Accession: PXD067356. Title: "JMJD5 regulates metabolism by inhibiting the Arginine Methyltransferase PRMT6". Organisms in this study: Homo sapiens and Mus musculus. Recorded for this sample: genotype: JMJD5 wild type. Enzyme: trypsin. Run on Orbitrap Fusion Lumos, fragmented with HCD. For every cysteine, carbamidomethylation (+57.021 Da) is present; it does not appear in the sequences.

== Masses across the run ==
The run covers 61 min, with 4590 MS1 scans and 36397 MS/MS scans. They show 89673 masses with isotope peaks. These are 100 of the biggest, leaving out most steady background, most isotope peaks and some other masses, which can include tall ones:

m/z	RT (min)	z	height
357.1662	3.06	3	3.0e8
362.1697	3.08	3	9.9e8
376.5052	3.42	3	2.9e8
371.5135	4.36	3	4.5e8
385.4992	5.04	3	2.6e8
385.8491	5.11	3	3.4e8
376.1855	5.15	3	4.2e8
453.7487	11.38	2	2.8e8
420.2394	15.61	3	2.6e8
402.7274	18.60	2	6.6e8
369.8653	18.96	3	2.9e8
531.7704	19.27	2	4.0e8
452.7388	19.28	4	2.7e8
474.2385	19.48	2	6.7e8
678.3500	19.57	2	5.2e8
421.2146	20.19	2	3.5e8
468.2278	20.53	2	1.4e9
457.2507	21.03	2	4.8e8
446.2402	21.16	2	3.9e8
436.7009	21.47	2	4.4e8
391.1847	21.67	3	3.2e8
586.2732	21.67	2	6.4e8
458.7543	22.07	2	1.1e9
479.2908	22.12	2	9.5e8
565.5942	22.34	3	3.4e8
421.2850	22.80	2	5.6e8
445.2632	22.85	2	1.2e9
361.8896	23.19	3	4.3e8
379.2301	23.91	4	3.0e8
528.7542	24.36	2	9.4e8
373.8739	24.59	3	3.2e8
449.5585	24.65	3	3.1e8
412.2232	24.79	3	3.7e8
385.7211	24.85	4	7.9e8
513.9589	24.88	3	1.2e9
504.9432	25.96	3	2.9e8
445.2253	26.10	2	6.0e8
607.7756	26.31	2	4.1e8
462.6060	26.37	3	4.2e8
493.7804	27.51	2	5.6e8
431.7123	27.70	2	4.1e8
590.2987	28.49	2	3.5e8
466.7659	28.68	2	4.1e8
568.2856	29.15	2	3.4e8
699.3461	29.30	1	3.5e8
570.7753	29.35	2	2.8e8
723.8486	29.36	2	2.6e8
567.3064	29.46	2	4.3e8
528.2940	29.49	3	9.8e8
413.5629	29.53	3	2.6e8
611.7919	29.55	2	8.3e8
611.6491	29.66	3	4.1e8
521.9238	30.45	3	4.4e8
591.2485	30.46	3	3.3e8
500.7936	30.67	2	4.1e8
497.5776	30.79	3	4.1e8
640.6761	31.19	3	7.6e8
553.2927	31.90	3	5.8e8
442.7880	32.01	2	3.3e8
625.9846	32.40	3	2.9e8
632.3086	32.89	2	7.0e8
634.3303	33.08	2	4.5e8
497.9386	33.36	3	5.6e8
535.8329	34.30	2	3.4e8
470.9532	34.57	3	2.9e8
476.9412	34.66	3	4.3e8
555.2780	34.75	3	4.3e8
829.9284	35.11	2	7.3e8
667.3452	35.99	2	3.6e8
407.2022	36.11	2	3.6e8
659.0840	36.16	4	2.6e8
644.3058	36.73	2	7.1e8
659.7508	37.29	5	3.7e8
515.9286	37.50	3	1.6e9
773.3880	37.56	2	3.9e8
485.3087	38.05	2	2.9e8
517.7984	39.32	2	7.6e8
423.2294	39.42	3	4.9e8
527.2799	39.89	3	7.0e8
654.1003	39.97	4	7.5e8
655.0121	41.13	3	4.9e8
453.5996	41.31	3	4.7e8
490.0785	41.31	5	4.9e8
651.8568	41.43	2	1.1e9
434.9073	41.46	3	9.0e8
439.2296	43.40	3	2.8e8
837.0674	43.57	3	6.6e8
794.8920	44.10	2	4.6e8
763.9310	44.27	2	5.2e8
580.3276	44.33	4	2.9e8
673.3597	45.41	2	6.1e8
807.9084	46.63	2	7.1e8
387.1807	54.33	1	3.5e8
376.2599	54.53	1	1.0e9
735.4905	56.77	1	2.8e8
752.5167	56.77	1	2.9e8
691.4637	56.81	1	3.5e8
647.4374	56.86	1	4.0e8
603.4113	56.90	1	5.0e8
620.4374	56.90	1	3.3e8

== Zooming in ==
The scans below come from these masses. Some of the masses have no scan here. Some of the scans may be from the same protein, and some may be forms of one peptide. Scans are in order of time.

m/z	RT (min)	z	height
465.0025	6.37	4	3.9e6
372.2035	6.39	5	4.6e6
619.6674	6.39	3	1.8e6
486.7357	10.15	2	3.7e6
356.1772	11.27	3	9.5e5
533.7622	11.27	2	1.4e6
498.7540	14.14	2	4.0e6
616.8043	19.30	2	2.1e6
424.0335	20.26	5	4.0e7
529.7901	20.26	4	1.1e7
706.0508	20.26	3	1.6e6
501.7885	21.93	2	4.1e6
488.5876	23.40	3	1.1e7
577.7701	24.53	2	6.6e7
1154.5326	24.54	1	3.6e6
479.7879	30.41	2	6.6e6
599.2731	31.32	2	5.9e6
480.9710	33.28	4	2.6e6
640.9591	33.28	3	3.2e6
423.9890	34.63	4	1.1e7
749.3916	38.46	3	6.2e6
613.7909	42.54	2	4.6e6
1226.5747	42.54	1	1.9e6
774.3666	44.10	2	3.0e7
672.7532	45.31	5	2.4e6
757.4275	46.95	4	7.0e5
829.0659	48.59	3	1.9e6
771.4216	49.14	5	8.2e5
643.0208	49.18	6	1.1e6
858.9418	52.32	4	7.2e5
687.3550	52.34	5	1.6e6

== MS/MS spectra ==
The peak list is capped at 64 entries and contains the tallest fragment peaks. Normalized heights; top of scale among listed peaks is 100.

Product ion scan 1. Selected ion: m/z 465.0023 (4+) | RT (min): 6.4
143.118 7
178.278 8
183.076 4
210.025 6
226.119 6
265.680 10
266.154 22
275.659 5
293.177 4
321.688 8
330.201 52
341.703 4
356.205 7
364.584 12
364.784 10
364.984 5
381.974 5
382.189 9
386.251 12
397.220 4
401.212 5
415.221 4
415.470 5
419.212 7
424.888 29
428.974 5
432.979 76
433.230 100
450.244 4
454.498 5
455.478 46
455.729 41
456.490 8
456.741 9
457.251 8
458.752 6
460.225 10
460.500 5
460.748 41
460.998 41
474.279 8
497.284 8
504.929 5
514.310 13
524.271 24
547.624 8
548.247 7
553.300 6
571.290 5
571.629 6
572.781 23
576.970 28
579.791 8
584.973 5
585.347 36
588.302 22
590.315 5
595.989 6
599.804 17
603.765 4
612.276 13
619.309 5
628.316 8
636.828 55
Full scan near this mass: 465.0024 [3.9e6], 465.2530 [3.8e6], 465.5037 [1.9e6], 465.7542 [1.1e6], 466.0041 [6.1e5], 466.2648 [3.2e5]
Ions assigned: b2-NH3 = 183.076, y4++ = 265.680, b5++ = 293.177, y5-NH3++ = 321.688, y5++ = 330.201, b6++ = 341.703, b3 = 356.205, internal RTK = 386.251, b7-NH3++ = 397.220, y10+++ = 424.888, y7-NH3++ = 450.244, b4 = 457.251, y7++ = 458.752, precursor-H2O++++ = 460.500, precursor-NH3++++ = 460.748, precursor-NH3++++ 13C = 460.998, internal QRTK = 514.310, y8++ = 524.271, y13+++ = 553.300, y9-NH3++ = 579.791, b5 = 585.347, y9++ = 588.302, y14+++ = 595.989, b10++ = 599.804, y10-NH3++ = 628.316, y10++ = 636.828
Peptide: AQRTKPQMQEERRAK
Confidence: almost certain, 99%
Competing matches: nothing close
From: U5 small nuclear ribonucleoprotein 200 kDa helicase (SNRNP200, O75643)

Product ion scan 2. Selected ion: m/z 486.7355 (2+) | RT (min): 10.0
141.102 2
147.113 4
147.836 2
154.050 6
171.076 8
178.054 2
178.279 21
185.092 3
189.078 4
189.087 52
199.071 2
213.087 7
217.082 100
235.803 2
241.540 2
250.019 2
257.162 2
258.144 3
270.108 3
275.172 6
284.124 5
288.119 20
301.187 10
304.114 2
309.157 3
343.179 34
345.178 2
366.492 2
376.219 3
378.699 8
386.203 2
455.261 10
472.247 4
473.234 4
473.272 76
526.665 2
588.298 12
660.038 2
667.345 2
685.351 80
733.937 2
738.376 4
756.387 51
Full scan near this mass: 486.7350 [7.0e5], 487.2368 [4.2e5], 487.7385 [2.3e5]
Ions assigned: y1 = 147.113, internal PD-CO = 185.092, a2 = 189.087, b2-H2O = 199.071, internal PD = 213.087, b2 = 217.082, y2-H2O = 257.162, y2-NH3 = 258.144, b3-H2O = 270.108, y2 = 275.172, internal APD = 284.124, b3 = 288.119, y6++ = 343.179, y3 = 376.219, y7++ = 378.699, y4-H2O = 455.261, y4 = 473.272, y5 = 588.298, y6-H2O = 667.345, y6 = 685.351, y7-H2O = 738.376, y7 = 756.387
Peptide: SEAPDPTQK
Confidence: almost certain, 99%
Competing matches: nothing close
From: Isoform 5 of Mitogen-activated protein kinase kinase kinase kinase 4 (MAP4K4, O95819-5) (or a close relative)

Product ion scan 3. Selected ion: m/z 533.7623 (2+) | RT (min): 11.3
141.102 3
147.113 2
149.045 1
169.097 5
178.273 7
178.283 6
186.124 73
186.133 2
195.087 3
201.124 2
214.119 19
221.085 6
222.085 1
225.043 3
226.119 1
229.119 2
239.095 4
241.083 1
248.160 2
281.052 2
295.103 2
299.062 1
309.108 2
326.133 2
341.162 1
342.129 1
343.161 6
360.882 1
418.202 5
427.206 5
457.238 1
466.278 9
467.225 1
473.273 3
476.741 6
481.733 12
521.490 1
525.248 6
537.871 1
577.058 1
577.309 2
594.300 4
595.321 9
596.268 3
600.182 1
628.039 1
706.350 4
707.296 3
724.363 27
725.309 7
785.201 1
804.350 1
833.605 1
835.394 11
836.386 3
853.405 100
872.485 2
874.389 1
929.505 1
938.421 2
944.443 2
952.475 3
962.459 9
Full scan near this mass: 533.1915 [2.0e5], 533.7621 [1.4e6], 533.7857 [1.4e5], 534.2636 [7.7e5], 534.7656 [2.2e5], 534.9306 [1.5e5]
Ions assigned: y1 = 147.113, a2 = 186.124, internal VE-CO = 201.124, b2 = 214.119, internal VE = 229.119, b3-NH3 = 326.133, b3 = 343.161, y6-H2O++ = 418.202, y6++ = 427.206, y3 = 466.278, y7++ = 476.741, precursor-NH3++ = 525.248, y4-H2O = 577.309, y4 = 595.321, y5-H2O = 706.350, y5 = 724.363, y6-H2O = 835.394, y6-NH3 = 836.386, y6 = 853.405, y7 = 952.475
Peptide: NVEEEYRK
Confidence: almost certain, 99%
Competing matches: nothing close
From: Mediator of RNA polymerase II transcription subunit 23 (MED23, Q9ULK4)

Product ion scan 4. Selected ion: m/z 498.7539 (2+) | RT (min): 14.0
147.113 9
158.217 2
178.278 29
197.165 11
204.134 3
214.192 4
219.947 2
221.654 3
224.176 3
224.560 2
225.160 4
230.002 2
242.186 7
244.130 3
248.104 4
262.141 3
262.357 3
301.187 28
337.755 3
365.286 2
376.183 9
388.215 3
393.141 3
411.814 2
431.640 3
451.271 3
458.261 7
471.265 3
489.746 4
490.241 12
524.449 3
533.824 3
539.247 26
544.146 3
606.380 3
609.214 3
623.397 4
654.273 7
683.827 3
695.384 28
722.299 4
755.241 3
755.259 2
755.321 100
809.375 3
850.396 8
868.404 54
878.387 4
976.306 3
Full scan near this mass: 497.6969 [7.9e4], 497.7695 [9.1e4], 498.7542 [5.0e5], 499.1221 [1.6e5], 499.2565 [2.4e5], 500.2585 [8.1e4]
Ions assigned: y1 = 147.113, a2 = 214.192, b2-H2O = 224.176, b2-NH3 = 225.160, b2 = 242.186, y2-H2O = 244.130, y2 = 262.141, y4 = 376.183, internal DYGG = 393.141, b4 = 458.261, precursor-H2O++ = 489.746, precursor-NH3++ = 490.241, y5 = 539.247, y6 = 654.273, y7 = 755.321, b8 = 850.396, y8 = 868.404
Peptide: KITDYGGDK
Confidence: almost certain, 99%
Competing matches: nothing close
From: U5 small nuclear ribonucleoprotein 200 kDa helicase (SNRNP200, O75643)

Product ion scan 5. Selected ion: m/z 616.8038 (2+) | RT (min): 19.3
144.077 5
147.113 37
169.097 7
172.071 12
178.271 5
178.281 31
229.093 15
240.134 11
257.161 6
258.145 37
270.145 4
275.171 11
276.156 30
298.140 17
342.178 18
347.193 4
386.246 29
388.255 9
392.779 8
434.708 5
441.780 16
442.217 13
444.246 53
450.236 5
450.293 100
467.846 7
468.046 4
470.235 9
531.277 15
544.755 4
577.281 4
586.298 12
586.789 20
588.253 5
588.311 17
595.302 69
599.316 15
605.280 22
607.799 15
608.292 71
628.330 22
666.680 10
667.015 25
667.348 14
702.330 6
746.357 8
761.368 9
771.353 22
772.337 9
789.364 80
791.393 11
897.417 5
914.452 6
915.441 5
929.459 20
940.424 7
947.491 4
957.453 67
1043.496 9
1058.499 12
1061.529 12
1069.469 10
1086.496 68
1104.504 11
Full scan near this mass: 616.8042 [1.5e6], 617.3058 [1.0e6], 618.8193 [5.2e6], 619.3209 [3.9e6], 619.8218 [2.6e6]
Ions assigned: a1 = 144.077, y1 = 147.113, internal PA = 169.097, b1 = 172.071, y2-H2O = 258.145, y2 = 276.156, internal PAE = 298.140, y3 = 347.193, b7-H2O++ = 434.708, b3 = 442.217, y4 = 444.246, y5 = 531.277, a4 = 577.281, b4-NH3 = 588.253, b4 = 605.280, precursor-H2O++ = 607.799, precursor-NH3++ = 608.292, y6 = 628.330, b5 = 702.330, a6 = 761.368, b6-H2O = 771.353, b6-NH3 = 772.337, b6 = 789.364, y7 = 791.393, a8 = 929.459, b8-NH3 = 940.424, y8 = 947.491, b8 = 957.453, a9 = 1058.499, y9 = 1061.529, b9-NH3 = 1069.469, b9 = 1086.496
Peptide: [Carbamyl]-QNRYPSPAEK
Confidence: highly likely, 85%
Competing matches: something unlisted, less likely, 15%
From: Homeobox protein SIX4 (SIX4, Q9UIU6)

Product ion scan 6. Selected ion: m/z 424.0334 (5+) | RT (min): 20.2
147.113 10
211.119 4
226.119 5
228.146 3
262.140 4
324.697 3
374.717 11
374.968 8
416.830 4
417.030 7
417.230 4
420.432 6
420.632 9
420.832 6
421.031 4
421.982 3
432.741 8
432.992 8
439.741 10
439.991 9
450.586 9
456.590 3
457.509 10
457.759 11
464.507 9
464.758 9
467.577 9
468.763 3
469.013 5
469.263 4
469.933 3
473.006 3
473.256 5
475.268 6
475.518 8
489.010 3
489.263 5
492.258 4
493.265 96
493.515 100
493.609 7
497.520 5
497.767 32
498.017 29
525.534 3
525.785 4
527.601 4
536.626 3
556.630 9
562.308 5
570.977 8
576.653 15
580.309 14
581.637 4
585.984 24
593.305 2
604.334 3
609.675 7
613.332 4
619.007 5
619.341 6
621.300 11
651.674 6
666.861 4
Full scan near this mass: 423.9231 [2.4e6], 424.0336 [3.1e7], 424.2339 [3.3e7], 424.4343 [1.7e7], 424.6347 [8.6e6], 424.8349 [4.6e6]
Ions assigned: y1 = 147.113, b2-NH3 = 211.119, b2 = 228.146, y2 = 262.140, precursor-H2O^5 = 420.432, precursor-NH3^5 = 420.632, precursor-NH3^5 13C = 420.832, precursor-NH3^5 13C2 = 421.031, b12+++ = 473.256, y5 = 489.263, b4 = 492.258, b15+++ = 562.308, b16+++ = 585.984, a5 = 593.305, b17+++ = 619.007, b17+++ 13C = 619.341, b5 = 621.300
Peptide: ARYTEAERARGRPLGAVDK
Confidence: highly likely, 90%
Competing matches: nothing close
From: Homeobox protein SIX4 (SIX4, Q9UIU6)

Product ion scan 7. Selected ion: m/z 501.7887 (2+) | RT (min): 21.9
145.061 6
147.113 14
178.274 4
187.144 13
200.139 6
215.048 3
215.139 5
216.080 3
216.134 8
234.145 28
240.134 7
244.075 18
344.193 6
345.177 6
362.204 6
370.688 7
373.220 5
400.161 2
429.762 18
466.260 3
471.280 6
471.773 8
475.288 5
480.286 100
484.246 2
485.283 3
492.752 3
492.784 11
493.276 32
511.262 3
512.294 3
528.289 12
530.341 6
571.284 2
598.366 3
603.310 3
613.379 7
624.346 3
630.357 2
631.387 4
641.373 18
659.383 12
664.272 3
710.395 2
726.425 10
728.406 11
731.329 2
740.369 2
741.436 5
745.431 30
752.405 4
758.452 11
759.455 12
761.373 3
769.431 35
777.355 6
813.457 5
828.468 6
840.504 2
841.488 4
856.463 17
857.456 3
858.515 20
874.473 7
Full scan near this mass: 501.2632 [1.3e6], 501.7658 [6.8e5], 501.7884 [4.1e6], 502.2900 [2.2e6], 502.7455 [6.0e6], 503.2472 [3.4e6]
Ions assigned: b1 = 145.061, y1 = 147.113, y2-H2O = 216.134, y2 = 234.145, b2-H2O = 240.134, a3 = 344.193, y3-NH3 = 345.177, y3 = 362.204, y6++ = 373.220, y7++ = 429.762, y4 = 475.288, internal RIQS = 485.283, precursor-H2O++ = 492.784, precursor-NH3++ = 493.276, b4-NH3 = 511.262, internal NRIQ = 512.294, b4 = 528.289, y5-H2O = 613.379, b5-NH3 = 624.346, y5 = 631.387, b5 = 641.373, y6-NH3 = 728.406, a6 = 741.436, y6 = 745.431, b6-NH3 = 752.405, b6 = 769.431, a7 = 828.468, y7-H2O = 840.504, y7-NH3 = 841.488, b7 = 856.463, y7 = 858.515
Peptide: [Carbamyl]-TLNRIQSK
Confidence: highly likely, 90%
Competing matches: nothing close
From: U5 small nuclear ribonucleoprotein 200 kDa helicase (SNRNP200, O75643)

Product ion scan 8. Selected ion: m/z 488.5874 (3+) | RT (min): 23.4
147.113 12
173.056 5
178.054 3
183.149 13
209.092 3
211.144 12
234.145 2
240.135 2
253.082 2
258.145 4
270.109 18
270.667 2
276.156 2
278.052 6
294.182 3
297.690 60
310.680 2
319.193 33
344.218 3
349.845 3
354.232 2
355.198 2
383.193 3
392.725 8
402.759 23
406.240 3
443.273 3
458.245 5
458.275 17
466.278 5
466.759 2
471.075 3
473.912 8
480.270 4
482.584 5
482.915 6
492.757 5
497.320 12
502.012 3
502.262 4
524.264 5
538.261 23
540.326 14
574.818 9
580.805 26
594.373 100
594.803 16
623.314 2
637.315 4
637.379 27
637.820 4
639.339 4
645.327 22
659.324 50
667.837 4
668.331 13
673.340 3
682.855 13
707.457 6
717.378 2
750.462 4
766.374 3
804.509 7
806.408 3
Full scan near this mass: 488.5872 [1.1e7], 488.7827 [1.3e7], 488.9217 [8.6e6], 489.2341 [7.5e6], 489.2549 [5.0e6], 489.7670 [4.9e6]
Ions assigned: y1 = 147.113, y2-H2O = 258.145, y2 = 276.156, b7++ = 392.725, b8++ = 458.245, precursor-H2O+++ = 482.584, precursor-NH3+++ = 482.915, b9++ = 538.261, b10++ = 594.803, y10-NH3++ = 637.820, b11++ = 659.324, y11-NH3++ = 673.340
Peptide: TARAIRDMCLEK
Confidence: highly likely, 90%
Competing matches: nothing close
From: U5 small nuclear ribonucleoprotein 200 kDa helicase (SNRNP200, O75643)

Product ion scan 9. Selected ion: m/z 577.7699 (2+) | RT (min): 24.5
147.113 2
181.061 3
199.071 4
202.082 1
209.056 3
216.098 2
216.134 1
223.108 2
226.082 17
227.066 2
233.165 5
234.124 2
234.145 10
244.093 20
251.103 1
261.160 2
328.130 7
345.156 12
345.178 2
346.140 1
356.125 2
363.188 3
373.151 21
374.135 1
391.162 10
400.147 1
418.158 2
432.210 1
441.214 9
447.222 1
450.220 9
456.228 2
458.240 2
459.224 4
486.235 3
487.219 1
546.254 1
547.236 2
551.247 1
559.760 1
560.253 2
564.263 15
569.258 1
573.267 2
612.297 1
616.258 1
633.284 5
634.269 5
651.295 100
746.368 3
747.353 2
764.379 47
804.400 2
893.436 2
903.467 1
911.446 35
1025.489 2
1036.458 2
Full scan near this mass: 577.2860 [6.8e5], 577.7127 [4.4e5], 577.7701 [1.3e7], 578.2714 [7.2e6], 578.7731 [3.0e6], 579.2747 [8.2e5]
Ions assigned: y1 = 147.113, internal SN = 202.082, a2 = 216.098, y2-H2O = 216.134, b2-H2O = 226.082, b2-NH3 = 227.066, internal FL-CO = 233.165, y2 = 234.145, b2 = 244.093, internal FL = 261.160, y3-H2O = 345.178, y3 = 363.188, b3-H2O = 373.151, b3-NH3 = 374.135, b3 = 391.162, internal SNSE = 418.158, y4-H2O = 432.210, y8-H2O++ = 447.222, y4 = 450.220, y8++ = 456.228, b4-H2O = 486.235, b4-NH3 = 487.219, y5-H2O = 546.254, y5-NH3 = 547.236, y5 = 564.263, precursor-NH3++ = 569.258, b5-H2O = 573.267, y6-H2O = 633.284, y6-NH3 = 634.269, y6 = 651.295, y7-H2O = 746.368, y7-NH3 = 747.353, y7 = 764.379, y8-H2O = 893.436, y8 = 911.446, y9 = 1025.489
Peptide: ENFLSNSESK
Confidence: almost certain, 99%
Competing matches: nothing close
From: Homeobox protein SIX4 (SIX4, Q9UIU6)

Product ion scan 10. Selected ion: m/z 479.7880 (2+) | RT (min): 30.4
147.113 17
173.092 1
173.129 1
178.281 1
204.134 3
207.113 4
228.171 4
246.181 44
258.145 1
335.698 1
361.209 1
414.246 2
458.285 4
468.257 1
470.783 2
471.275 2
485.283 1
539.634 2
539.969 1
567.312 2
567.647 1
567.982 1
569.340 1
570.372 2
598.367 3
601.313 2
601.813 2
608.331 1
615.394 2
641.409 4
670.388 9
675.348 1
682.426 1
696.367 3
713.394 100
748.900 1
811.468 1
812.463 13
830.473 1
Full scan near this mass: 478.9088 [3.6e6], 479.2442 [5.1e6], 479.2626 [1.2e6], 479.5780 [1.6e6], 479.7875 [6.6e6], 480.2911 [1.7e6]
Ions assigned: y1 = 147.113, y2-H2O = 228.171, y2 = 246.181, b2 = 258.145, y3 = 361.209, b3 = 414.246, precursor-H2O++ = 470.783, precursor-NH3++ = 471.275, a5 = 570.372, b5 = 598.367, b6-NH3 = 696.367, b6 = 713.394, b7 = 812.463, y7 = 830.473
Peptide: KERIADVK
Confidence: almost certain, 98%
Competing matches: nothing close
From: Chromodomain-helicase-DNA-binding protein 2 (CHD2, O14647)

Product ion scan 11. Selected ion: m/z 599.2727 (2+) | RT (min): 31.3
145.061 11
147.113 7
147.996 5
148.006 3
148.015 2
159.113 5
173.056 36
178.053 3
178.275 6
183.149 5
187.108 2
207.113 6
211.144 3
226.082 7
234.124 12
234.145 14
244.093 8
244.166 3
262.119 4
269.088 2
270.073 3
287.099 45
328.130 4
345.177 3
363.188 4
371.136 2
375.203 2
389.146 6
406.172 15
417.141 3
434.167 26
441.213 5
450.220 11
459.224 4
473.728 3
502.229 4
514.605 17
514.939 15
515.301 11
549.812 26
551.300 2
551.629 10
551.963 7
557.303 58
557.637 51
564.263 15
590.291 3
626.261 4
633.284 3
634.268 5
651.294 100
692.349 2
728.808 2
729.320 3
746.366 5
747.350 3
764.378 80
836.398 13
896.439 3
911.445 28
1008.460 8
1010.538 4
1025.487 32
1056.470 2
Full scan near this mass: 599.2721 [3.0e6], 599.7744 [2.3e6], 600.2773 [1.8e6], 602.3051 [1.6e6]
Against scan 9, the neutral mass is about 43.01 Da heavier. Recurring here: scan 9's y2, y3, y4, y5, y6, y7, y8 and y9. Shifted by that mass: scan 9's b2 to 287.099, b3 to 434.167.
Ions assigned: a1 = 145.061, y1 = 147.113, b1 = 173.056, internal NF-CO = 234.124, y2 = 234.145, internal NF = 262.119, b2-H2O = 269.088, b2-NH3 = 270.073, b2 = 287.099, y3-H2O = 345.177, y3 = 363.188, internal NFL = 375.203, a3 = 406.172, b3-NH3 = 417.141, b3 = 434.167, y4 = 450.220, y5 = 564.263, y6-H2O = 633.284, y6-NH3 = 634.268, y6 = 651.294, y7-H2O = 746.366, y7-NH3 = 747.350, y7 = 764.378, y8 = 911.445, y9-NH3 = 1008.460, y9 = 1025.487
Peptide: [Carbamyl]-ENFLSNSESK
Confidence: highly likely, 90%
Competing matches: nothing close
From: Homeobox protein SIX4 (SIX4, Q9UIU6)

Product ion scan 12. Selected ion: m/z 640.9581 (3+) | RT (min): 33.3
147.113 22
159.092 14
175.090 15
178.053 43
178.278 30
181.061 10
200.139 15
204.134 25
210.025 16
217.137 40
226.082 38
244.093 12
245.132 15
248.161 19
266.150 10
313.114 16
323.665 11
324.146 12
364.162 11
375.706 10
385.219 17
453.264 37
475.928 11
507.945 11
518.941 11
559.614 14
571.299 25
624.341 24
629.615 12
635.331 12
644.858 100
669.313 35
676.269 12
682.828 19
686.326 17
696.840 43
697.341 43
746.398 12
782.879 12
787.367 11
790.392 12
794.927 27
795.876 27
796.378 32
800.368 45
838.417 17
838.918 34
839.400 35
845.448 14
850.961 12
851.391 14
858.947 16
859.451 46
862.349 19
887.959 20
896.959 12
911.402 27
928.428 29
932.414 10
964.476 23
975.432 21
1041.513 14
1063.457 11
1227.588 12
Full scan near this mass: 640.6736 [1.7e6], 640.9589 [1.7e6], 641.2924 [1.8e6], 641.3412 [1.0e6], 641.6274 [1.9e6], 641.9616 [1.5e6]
Ions assigned: y1 = 147.113, imm W = 159.092, b2-H2O = 226.082, b2 = 244.093, y2 = 248.161, b3-H2O = 313.114, internal PEH = 364.162, y3 = 385.219, y4 = 571.299, b6-H2O = 676.269, y10++ = 682.828, y5 = 686.326, y12-NH3++ = 787.367, y12++ = 795.876, y12++ 13C = 796.378, y6 = 800.368, y13++ = 839.400, b7-H2O = 862.349, y7-NH3 = 911.402, y7 = 928.428, b8-H2O = 975.432, y8 = 1041.513, y9 = 1227.588
Peptide: ENSPEHWLQNDWHTK
Confidence: almost certain, 99%
Competing matches: nothing close
From: Mediator of RNA polymerase II transcription subunit 23 (MED23, Q9ULK4)

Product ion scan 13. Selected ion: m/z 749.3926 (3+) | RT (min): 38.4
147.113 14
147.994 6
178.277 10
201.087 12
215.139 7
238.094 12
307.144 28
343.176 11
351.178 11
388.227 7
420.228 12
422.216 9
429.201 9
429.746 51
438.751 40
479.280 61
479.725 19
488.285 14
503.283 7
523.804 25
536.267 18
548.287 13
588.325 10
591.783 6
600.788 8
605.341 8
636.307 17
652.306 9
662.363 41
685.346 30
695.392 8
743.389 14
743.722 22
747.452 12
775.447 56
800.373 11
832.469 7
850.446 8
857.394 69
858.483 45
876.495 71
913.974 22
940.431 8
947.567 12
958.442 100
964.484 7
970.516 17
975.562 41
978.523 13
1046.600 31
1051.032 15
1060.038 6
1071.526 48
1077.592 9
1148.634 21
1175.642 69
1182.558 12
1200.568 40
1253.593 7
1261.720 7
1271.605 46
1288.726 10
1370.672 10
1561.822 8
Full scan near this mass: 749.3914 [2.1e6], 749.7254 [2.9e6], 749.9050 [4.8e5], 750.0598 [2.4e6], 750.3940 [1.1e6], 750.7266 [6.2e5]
Ions assigned: y1 = 147.113, internal AE = 201.087, internal IT = 215.139, y2 = 307.144, y5++ = 343.176, b7++ = 388.227, y3 = 420.228, y7++ = 429.201, b8-H2O++ = 429.746, b8++ = 438.751, b9-H2O++ = 479.280, y8++ = 479.725, b9++ = 488.285, b10++ = 523.804, y9++ = 536.267, y4 = 548.287, b11++ = 588.325, y10-H2O++ = 591.783, y10++ = 600.788, b5 = 605.341, y11++ = 636.307, b6 = 662.363, y5 = 685.346, b13++ = 695.392, precursor-H2O+++ = 743.389, precursor-NH3+++ = 743.722, a7 = 747.452, b7 = 775.447, y6 = 800.373, y7 = 857.394, b8-H2O = 858.483, b8 = 876.495, b17++ = 913.974, y8-H2O = 940.431, a9 = 947.567, y8 = 958.442, b18++ = 970.516, b9 = 975.562, b10 = 1046.600, y9 = 1071.526, b11 = 1175.642, y10-H2O = 1182.558, y10 = 1200.568, y11-H2O = 1253.593, y11 = 1271.605, b12 = 1288.726, y12 = 1370.672, b15 = 1561.822
Peptide: RLATYGITVAELTGDHQLCK
Confidence: almost certain, 99%
Competing matches: nothing close
From: U5 small nuclear ribonucleoprotein 200 kDa helicase (SNRNP200, O75643)

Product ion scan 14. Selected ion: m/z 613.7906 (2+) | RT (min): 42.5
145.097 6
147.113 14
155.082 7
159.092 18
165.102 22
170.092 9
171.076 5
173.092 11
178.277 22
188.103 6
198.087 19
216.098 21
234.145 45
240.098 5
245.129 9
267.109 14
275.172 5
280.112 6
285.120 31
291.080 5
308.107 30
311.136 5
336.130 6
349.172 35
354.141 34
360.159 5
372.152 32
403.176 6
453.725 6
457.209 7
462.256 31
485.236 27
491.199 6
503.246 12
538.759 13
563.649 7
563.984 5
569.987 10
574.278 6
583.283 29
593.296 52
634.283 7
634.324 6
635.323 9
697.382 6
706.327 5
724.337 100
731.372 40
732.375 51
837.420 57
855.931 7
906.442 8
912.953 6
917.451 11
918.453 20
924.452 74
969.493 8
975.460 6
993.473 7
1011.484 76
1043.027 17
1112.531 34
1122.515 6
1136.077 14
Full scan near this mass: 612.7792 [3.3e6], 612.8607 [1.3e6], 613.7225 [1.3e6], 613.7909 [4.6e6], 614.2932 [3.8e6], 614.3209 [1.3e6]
Ions assigned: y1 = 147.113, a2 = 188.103, b2-H2O = 198.087, b2 = 216.098, y2 = 234.145, internal LM = 245.129, b3-H2O = 285.120, y3 = 349.172, internal MLD = 360.159, b4-H2O = 372.152, y8-H2O++ = 453.725, y4 = 462.256, b5-H2O = 485.236, internal MMLD = 491.199, b5 = 503.246, y5 = 593.296, b6 = 634.283, y6-H2O = 706.327, y6 = 724.337, y7 = 837.420, y8-H2O = 906.442, y8 = 924.452, y9-H2O = 993.473, y9 = 1011.484, y10 = 1112.531
Peptide: [Carbamyl]-ATSSLMMLDSK
Confidence: highly likely, 90%
Competing matches: nothing close
From: Homeobox protein SIX4 (SIX4, Q9UIU6)

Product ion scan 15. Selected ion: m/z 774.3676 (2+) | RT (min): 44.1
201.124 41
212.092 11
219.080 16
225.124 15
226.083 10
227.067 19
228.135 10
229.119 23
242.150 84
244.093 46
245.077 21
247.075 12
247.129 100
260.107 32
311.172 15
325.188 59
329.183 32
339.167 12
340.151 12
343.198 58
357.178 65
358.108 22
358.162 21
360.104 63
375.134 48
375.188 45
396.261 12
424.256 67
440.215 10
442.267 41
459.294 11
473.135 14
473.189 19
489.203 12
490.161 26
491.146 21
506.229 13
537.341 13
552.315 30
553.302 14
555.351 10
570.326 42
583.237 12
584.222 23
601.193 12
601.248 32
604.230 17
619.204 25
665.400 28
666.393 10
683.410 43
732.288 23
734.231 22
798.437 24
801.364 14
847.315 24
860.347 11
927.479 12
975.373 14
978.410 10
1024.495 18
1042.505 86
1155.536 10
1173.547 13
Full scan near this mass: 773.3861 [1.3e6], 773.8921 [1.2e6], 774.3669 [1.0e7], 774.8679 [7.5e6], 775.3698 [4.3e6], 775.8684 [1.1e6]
Ions assigned: internal TV = 201.124, internal DM-CO = 219.080, b2-NH3 = 225.124, internal DE-H2O = 227.067, internal VQ = 228.135, y2-H2O = 229.119, b2 = 242.150, internal QD = 244.093, internal DE = 245.077, internal DM = 247.075, y2 = 247.129, internal MQ = 260.107, internal QTV-H2O = 311.172, b3-H2O = 325.188, internal QTV = 329.183, b3 = 343.198, y3-H2O = 357.178, y3-NH3 = 358.162, internal DED = 360.104, internal DMQ = 375.134, y3 = 375.188, b4-H2O = 424.256, b4 = 442.267, internal LDED = 473.189, y4-NH3 = 489.203, internal DMQD = 490.161, internal DEDM = 491.146, y4 = 506.229, b5-H2O = 552.315, b5-NH3 = 553.302, b5 = 570.326, y5-NH3 = 604.230, b6-H2O = 665.400, b6 = 683.410, y6-H2O = 732.288, b7 = 798.437, y7-H2O = 847.315, b8 = 927.479, y8 = 978.410, b9-H2O = 1024.495, b9 = 1042.505, b10-H2O = 1155.536, b10 = 1173.547
Peptide: LQTVQLDEDMQDL
Confidence: almost certain, 99%
Competing matches: nothing close
From: Homeobox protein SIX4 (SIX4, Q9UIU6)

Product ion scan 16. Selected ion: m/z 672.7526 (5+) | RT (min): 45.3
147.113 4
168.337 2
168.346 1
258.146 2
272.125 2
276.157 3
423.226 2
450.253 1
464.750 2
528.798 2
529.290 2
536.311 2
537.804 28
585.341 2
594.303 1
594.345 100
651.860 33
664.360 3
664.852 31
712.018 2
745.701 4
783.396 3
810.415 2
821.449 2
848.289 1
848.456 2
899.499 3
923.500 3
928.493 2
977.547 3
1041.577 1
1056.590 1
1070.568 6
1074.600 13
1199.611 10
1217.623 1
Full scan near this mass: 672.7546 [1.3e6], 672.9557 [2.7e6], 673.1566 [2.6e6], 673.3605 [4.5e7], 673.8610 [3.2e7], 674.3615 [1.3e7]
Ions assigned: y1 = 147.113, y2-H2O = 258.146, y2 = 276.157, b8++ = 450.253, y17+++ = 712.018, y18+++ = 745.701, y19+++ = 783.396, b8 = 899.499
Peptide: QTRLTAIDILTTCAADIQRQRFLHCTEK
Confidence: about even, 60%
Competing matches: something unlisted, about even, 40%
From: U5 small nuclear ribonucleoprotein 200 kDa helicase (SNRNP200, O75643), if the peptide is right

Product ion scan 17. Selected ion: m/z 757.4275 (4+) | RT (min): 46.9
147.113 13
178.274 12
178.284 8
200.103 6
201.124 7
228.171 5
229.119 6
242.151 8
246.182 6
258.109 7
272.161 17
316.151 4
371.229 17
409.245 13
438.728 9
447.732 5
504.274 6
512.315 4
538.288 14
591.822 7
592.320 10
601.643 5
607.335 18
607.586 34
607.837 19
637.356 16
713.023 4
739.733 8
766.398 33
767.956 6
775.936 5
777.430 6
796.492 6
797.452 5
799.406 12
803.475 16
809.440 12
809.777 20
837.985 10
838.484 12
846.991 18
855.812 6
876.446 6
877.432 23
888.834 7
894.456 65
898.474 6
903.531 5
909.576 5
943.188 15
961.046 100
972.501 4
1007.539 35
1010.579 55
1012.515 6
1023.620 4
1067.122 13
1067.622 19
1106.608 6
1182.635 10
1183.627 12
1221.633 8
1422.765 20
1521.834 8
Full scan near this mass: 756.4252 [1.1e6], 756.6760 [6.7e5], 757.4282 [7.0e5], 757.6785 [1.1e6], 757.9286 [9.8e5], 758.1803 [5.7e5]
Ions assigned: y1 = 147.113, internal AGA = 200.103, internal VT = 201.124, y2-H2O = 228.171, internal LD = 229.119, internal IQ = 242.151, y2 = 246.182, internal QE = 258.109, b3 = 272.161, internal SLD = 316.151, b4 = 371.229, y3 = 409.245, y7-H2O++ = 438.728, y7++ = 447.732, y8++ = 504.274, b10++ = 512.315, y4 = 538.288, y5 = 637.356, y6 = 766.398, b16++ = 767.956, b8 = 796.492, b24+++ = 797.452, b17++ = 803.475, b18-H2O++ = 837.985, b18-NH3++ = 838.484, b18++ = 846.991, y7-H2O = 876.446, y7-NH3 = 877.432, y7 = 894.456, b19++ = 903.531, b9 = 909.576, b20++ = 961.046, y8 = 1007.539, b21++ = 1010.579, b10 = 1023.620, b22++ = 1067.122, b22++ 13C = 1067.622, y9 = 1106.608, y10 = 1221.633
Peptide: SALVKPVTINVGRAGAASLDVIQEVEYVK
Confidence: almost certain, 99%
Competing matches: nothing close
From: Probable ATP-dependent RNA helicase DDX41 (DDX41, Q9UJV9)

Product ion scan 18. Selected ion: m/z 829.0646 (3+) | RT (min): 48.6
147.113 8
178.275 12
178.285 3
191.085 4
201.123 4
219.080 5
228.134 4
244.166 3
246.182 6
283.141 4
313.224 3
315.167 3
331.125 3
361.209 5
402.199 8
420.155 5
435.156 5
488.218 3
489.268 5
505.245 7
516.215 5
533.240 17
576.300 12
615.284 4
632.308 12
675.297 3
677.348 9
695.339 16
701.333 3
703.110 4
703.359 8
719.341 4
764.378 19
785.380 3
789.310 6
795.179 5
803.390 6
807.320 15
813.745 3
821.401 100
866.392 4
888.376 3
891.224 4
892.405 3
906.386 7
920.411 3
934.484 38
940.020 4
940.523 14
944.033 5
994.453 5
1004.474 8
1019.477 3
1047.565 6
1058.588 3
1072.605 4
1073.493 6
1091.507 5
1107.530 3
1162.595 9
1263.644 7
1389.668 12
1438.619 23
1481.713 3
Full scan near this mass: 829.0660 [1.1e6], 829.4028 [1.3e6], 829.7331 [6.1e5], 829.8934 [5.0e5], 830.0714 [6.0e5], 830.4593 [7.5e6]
Ions assigned: y1 = 147.113, a2 = 191.085, internal IS = 201.123, b2 = 219.080, internal NI = 228.134, y2 = 246.182, internal SNI = 315.167, internal SQD = 331.125, y3 = 361.209, y8-H2O++ = 402.199, b4 = 420.155, internal SMTD = 435.156, y4 = 489.268, a5 = 505.245, b5-NH3 = 516.215, b5 = 533.240, y5 = 576.300, b6-NH3 = 615.284, b6 = 632.308, y6 = 677.348, b7-H2O = 701.333, b7 = 719.341, y7 = 764.378, y8-H2O = 803.390, y8 = 821.401, y9 = 934.484, b10 = 1004.474, y10 = 1047.565, b11-H2O = 1073.493, b11 = 1091.507, y11 = 1162.595, y12 = 1263.644, b14 = 1438.619, y14 = 1481.713
Peptide: MSSNIVSN[Deamidated]GISMTDILGSTSQDVK
Confidence: highly likely, 95%
Competing matches: nothing close
From: Homeobox protein SIX4 (SIX4, Q9UIU6)

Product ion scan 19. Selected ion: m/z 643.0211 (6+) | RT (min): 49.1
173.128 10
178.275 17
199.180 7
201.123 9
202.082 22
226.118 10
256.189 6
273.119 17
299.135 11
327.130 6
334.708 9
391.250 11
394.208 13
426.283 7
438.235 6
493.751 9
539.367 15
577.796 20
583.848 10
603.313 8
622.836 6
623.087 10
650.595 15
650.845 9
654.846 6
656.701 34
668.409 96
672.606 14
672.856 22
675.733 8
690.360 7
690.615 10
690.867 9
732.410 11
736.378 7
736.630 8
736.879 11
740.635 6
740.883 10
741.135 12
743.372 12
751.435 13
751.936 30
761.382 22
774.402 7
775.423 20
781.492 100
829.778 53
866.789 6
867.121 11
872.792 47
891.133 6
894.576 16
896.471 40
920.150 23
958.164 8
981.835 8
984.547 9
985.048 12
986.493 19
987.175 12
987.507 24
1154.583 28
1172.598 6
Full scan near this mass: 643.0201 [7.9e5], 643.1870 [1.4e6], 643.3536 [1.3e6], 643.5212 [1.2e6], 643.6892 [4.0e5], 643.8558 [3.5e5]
Ions assigned: internal IS-CO = 173.128, internal IS = 201.123, internal SN = 202.082, internal SNA = 273.119, b6++ = 334.708, b7++ = 391.250, b4 = 426.283, b5 = 539.367, b11++ = 583.848, y16+++ = 656.701, b6 = 668.409, y18+++ = 732.410, y19+++ = 775.423, b7 = 781.492, y20+++ = 829.778, y21+++ = 872.792, b8 = 894.576, y22+++ = 896.471, y23+++ = 920.150, y24+++ = 958.164, y16++ = 984.547, y16++ 13C = 985.048, y25+++ = 987.175, y25+++ 13C = 987.507
Peptide: VRGLIEIISNAAEYENIPIRHHEDNLLRQLAQK
Confidence: highly likely, 90%
Competing matches: nothing close
From: U5 small nuclear ribonucleoprotein 200 kDa helicase (SNRNP200, O75643)

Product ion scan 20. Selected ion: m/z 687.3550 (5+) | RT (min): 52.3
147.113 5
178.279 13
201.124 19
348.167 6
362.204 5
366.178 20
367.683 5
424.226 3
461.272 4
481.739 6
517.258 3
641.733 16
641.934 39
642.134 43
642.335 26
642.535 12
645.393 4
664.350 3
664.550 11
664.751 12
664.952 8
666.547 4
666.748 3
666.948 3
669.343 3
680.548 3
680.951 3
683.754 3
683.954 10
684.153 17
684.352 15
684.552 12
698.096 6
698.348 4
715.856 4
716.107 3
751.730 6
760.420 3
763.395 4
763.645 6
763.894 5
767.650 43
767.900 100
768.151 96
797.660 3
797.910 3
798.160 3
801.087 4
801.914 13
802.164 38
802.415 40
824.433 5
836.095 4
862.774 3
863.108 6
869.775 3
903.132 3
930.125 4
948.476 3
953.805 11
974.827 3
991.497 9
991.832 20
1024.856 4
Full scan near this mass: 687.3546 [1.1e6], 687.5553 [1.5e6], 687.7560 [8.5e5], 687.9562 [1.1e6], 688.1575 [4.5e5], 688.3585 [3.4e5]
Ions assigned: y1 = 147.113, a2 = 201.124, b3-H2O = 348.167, y3 = 362.204, b3 = 366.178, b6++ = 367.683, b7++ = 424.226, y4 = 461.272, b8++ = 481.739, b9++ = 517.258, y26^5 = 641.733, y26^5 13C = 641.934, y26^5 13C2 = 642.134, y26^5 13C3 = 642.335, y6 = 645.393, y27^5 = 664.350, y27^5 13C = 664.550, y27^5 13C2 = 664.751, y27^5 13C3 = 664.952, precursor-H2O^5 = 683.754, precursor-NH3^5 = 683.954, precursor-NH3^5 13C = 684.153, precursor-NH3^5 13C2 = 684.352, precursor-NH3^5 13C3 = 684.552, y18+++ = 751.730, y7 = 760.420, y20+++ = 824.433, y21+++ = 862.774, y21+++ 13C = 863.108, b22+++ = 930.125, b23+++ = 953.805, b24+++ = 991.497, b24+++ 13C = 991.832
Peptide: DLHPRDIDAFWLQRQLSRFYDDAIVSQK
Confidence: highly likely, 90%
Competing matches: nothing close
From: U5 small nuclear ribonucleoprotein 200 kDa helicase (SNRNP200, O75643)

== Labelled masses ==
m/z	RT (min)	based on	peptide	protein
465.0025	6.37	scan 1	AQRTKPQMQEERRAK	SNRNP200
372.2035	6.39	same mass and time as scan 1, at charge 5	AQRTKPQMQEERRAK	SNRNP200
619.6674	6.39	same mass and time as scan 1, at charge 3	AQRTKPQMQEERRAK	SNRNP200
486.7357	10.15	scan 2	SEAPDPTQK	MAP4K4 (or a close relative)
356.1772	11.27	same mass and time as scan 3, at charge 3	NVEEEYRK	MED23
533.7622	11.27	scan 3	NVEEEYRK	MED23
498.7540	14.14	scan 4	KITDYGGDK	SNRNP200
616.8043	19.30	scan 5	[Carbamyl]-QNRYPSPAEK	SIX4
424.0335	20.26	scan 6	ARYTEAERARGRPLGAVDK	SIX4
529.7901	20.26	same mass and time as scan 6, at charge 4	ARYTEAERARGRPLGAVDK	SIX4
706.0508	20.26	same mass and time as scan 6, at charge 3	ARYTEAERARGRPLGAVDK	SIX4
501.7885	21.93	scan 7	[Carbamyl]-TLNRIQSK	SNRNP200
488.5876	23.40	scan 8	TARAIRDMCLEK	SNRNP200
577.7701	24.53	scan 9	ENFLSNSESK	SIX4
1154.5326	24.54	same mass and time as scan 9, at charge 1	ENFLSNSESK	SIX4
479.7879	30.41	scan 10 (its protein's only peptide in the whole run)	KERIADVK	CHD2 (rests on one peptide)
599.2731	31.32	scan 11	[Carbamyl]-ENFLSNSESK	SIX4
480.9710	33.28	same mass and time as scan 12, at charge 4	ENSPEHWLQNDWHTK	MED23
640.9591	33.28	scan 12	ENSPEHWLQNDWHTK	MED23
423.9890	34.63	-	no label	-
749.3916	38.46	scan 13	RLATYGITVAELTGDHQLCK	SNRNP200
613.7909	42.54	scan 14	[Carbamyl]-ATSSLMMLDSK	SIX4
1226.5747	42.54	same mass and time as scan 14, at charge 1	[Carbamyl]-ATSSLMMLDSK	SIX4
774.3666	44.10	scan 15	LQTVQLDEDMQDL	SIX4
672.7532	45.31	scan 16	QTRLTAIDILTTCAADIQRQRFLHCTEK (uncertain)	SNRNP200, if the peptide is right
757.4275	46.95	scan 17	SALVKPVTINVGRAGAASLDVIQEVEYVK	DDX41
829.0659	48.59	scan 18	MSSNIVSN[Deamidated]GISMTDILGSTSQDVK	SIX4
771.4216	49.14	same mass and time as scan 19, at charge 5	VRGLIEIISNAAEYENIPIRHHEDNLLRQLAQK	SNRNP200
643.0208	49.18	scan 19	VRGLIEIISNAAEYENIPIRHHEDNLLRQLAQK	SNRNP200
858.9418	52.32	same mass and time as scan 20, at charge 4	DLHPRDIDAFWLQRQLSRFYDDAIVSQK	SNRNP200
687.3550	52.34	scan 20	DLHPRDIDAFWLQRQLSRFYDDAIVSQK	SNRNP200

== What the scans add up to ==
- Scans 1, 4, 7, 8, 13, 19 and 20: 7 peptides of U5 small nuclear ribonucleoprotein 200 kDa helicase (SNRNP200, O75643). These scans cover residues 56-70, 178-186, 257-284, 480-487, 558-577, 734-745 and 1842-1874 of its 2136 residues. Scan 16 may belong here too.
- Scans 3 and 12: 2 peptides of Mediator of RNA polymerase II transcription subunit 23 (MED23, Q9ULK4). These scans cover residues 759-766 and 906-920 of its 1368 residues.
- Scans 5, 6, 9, 11, 14, 15 and 18: 6 peptides of Homeobox protein SIX4 (SIX4, Q9UIU6). These scans cover residues 189-207, 244-253, 396-419, 723-743 and 769-781 of its 781 residues.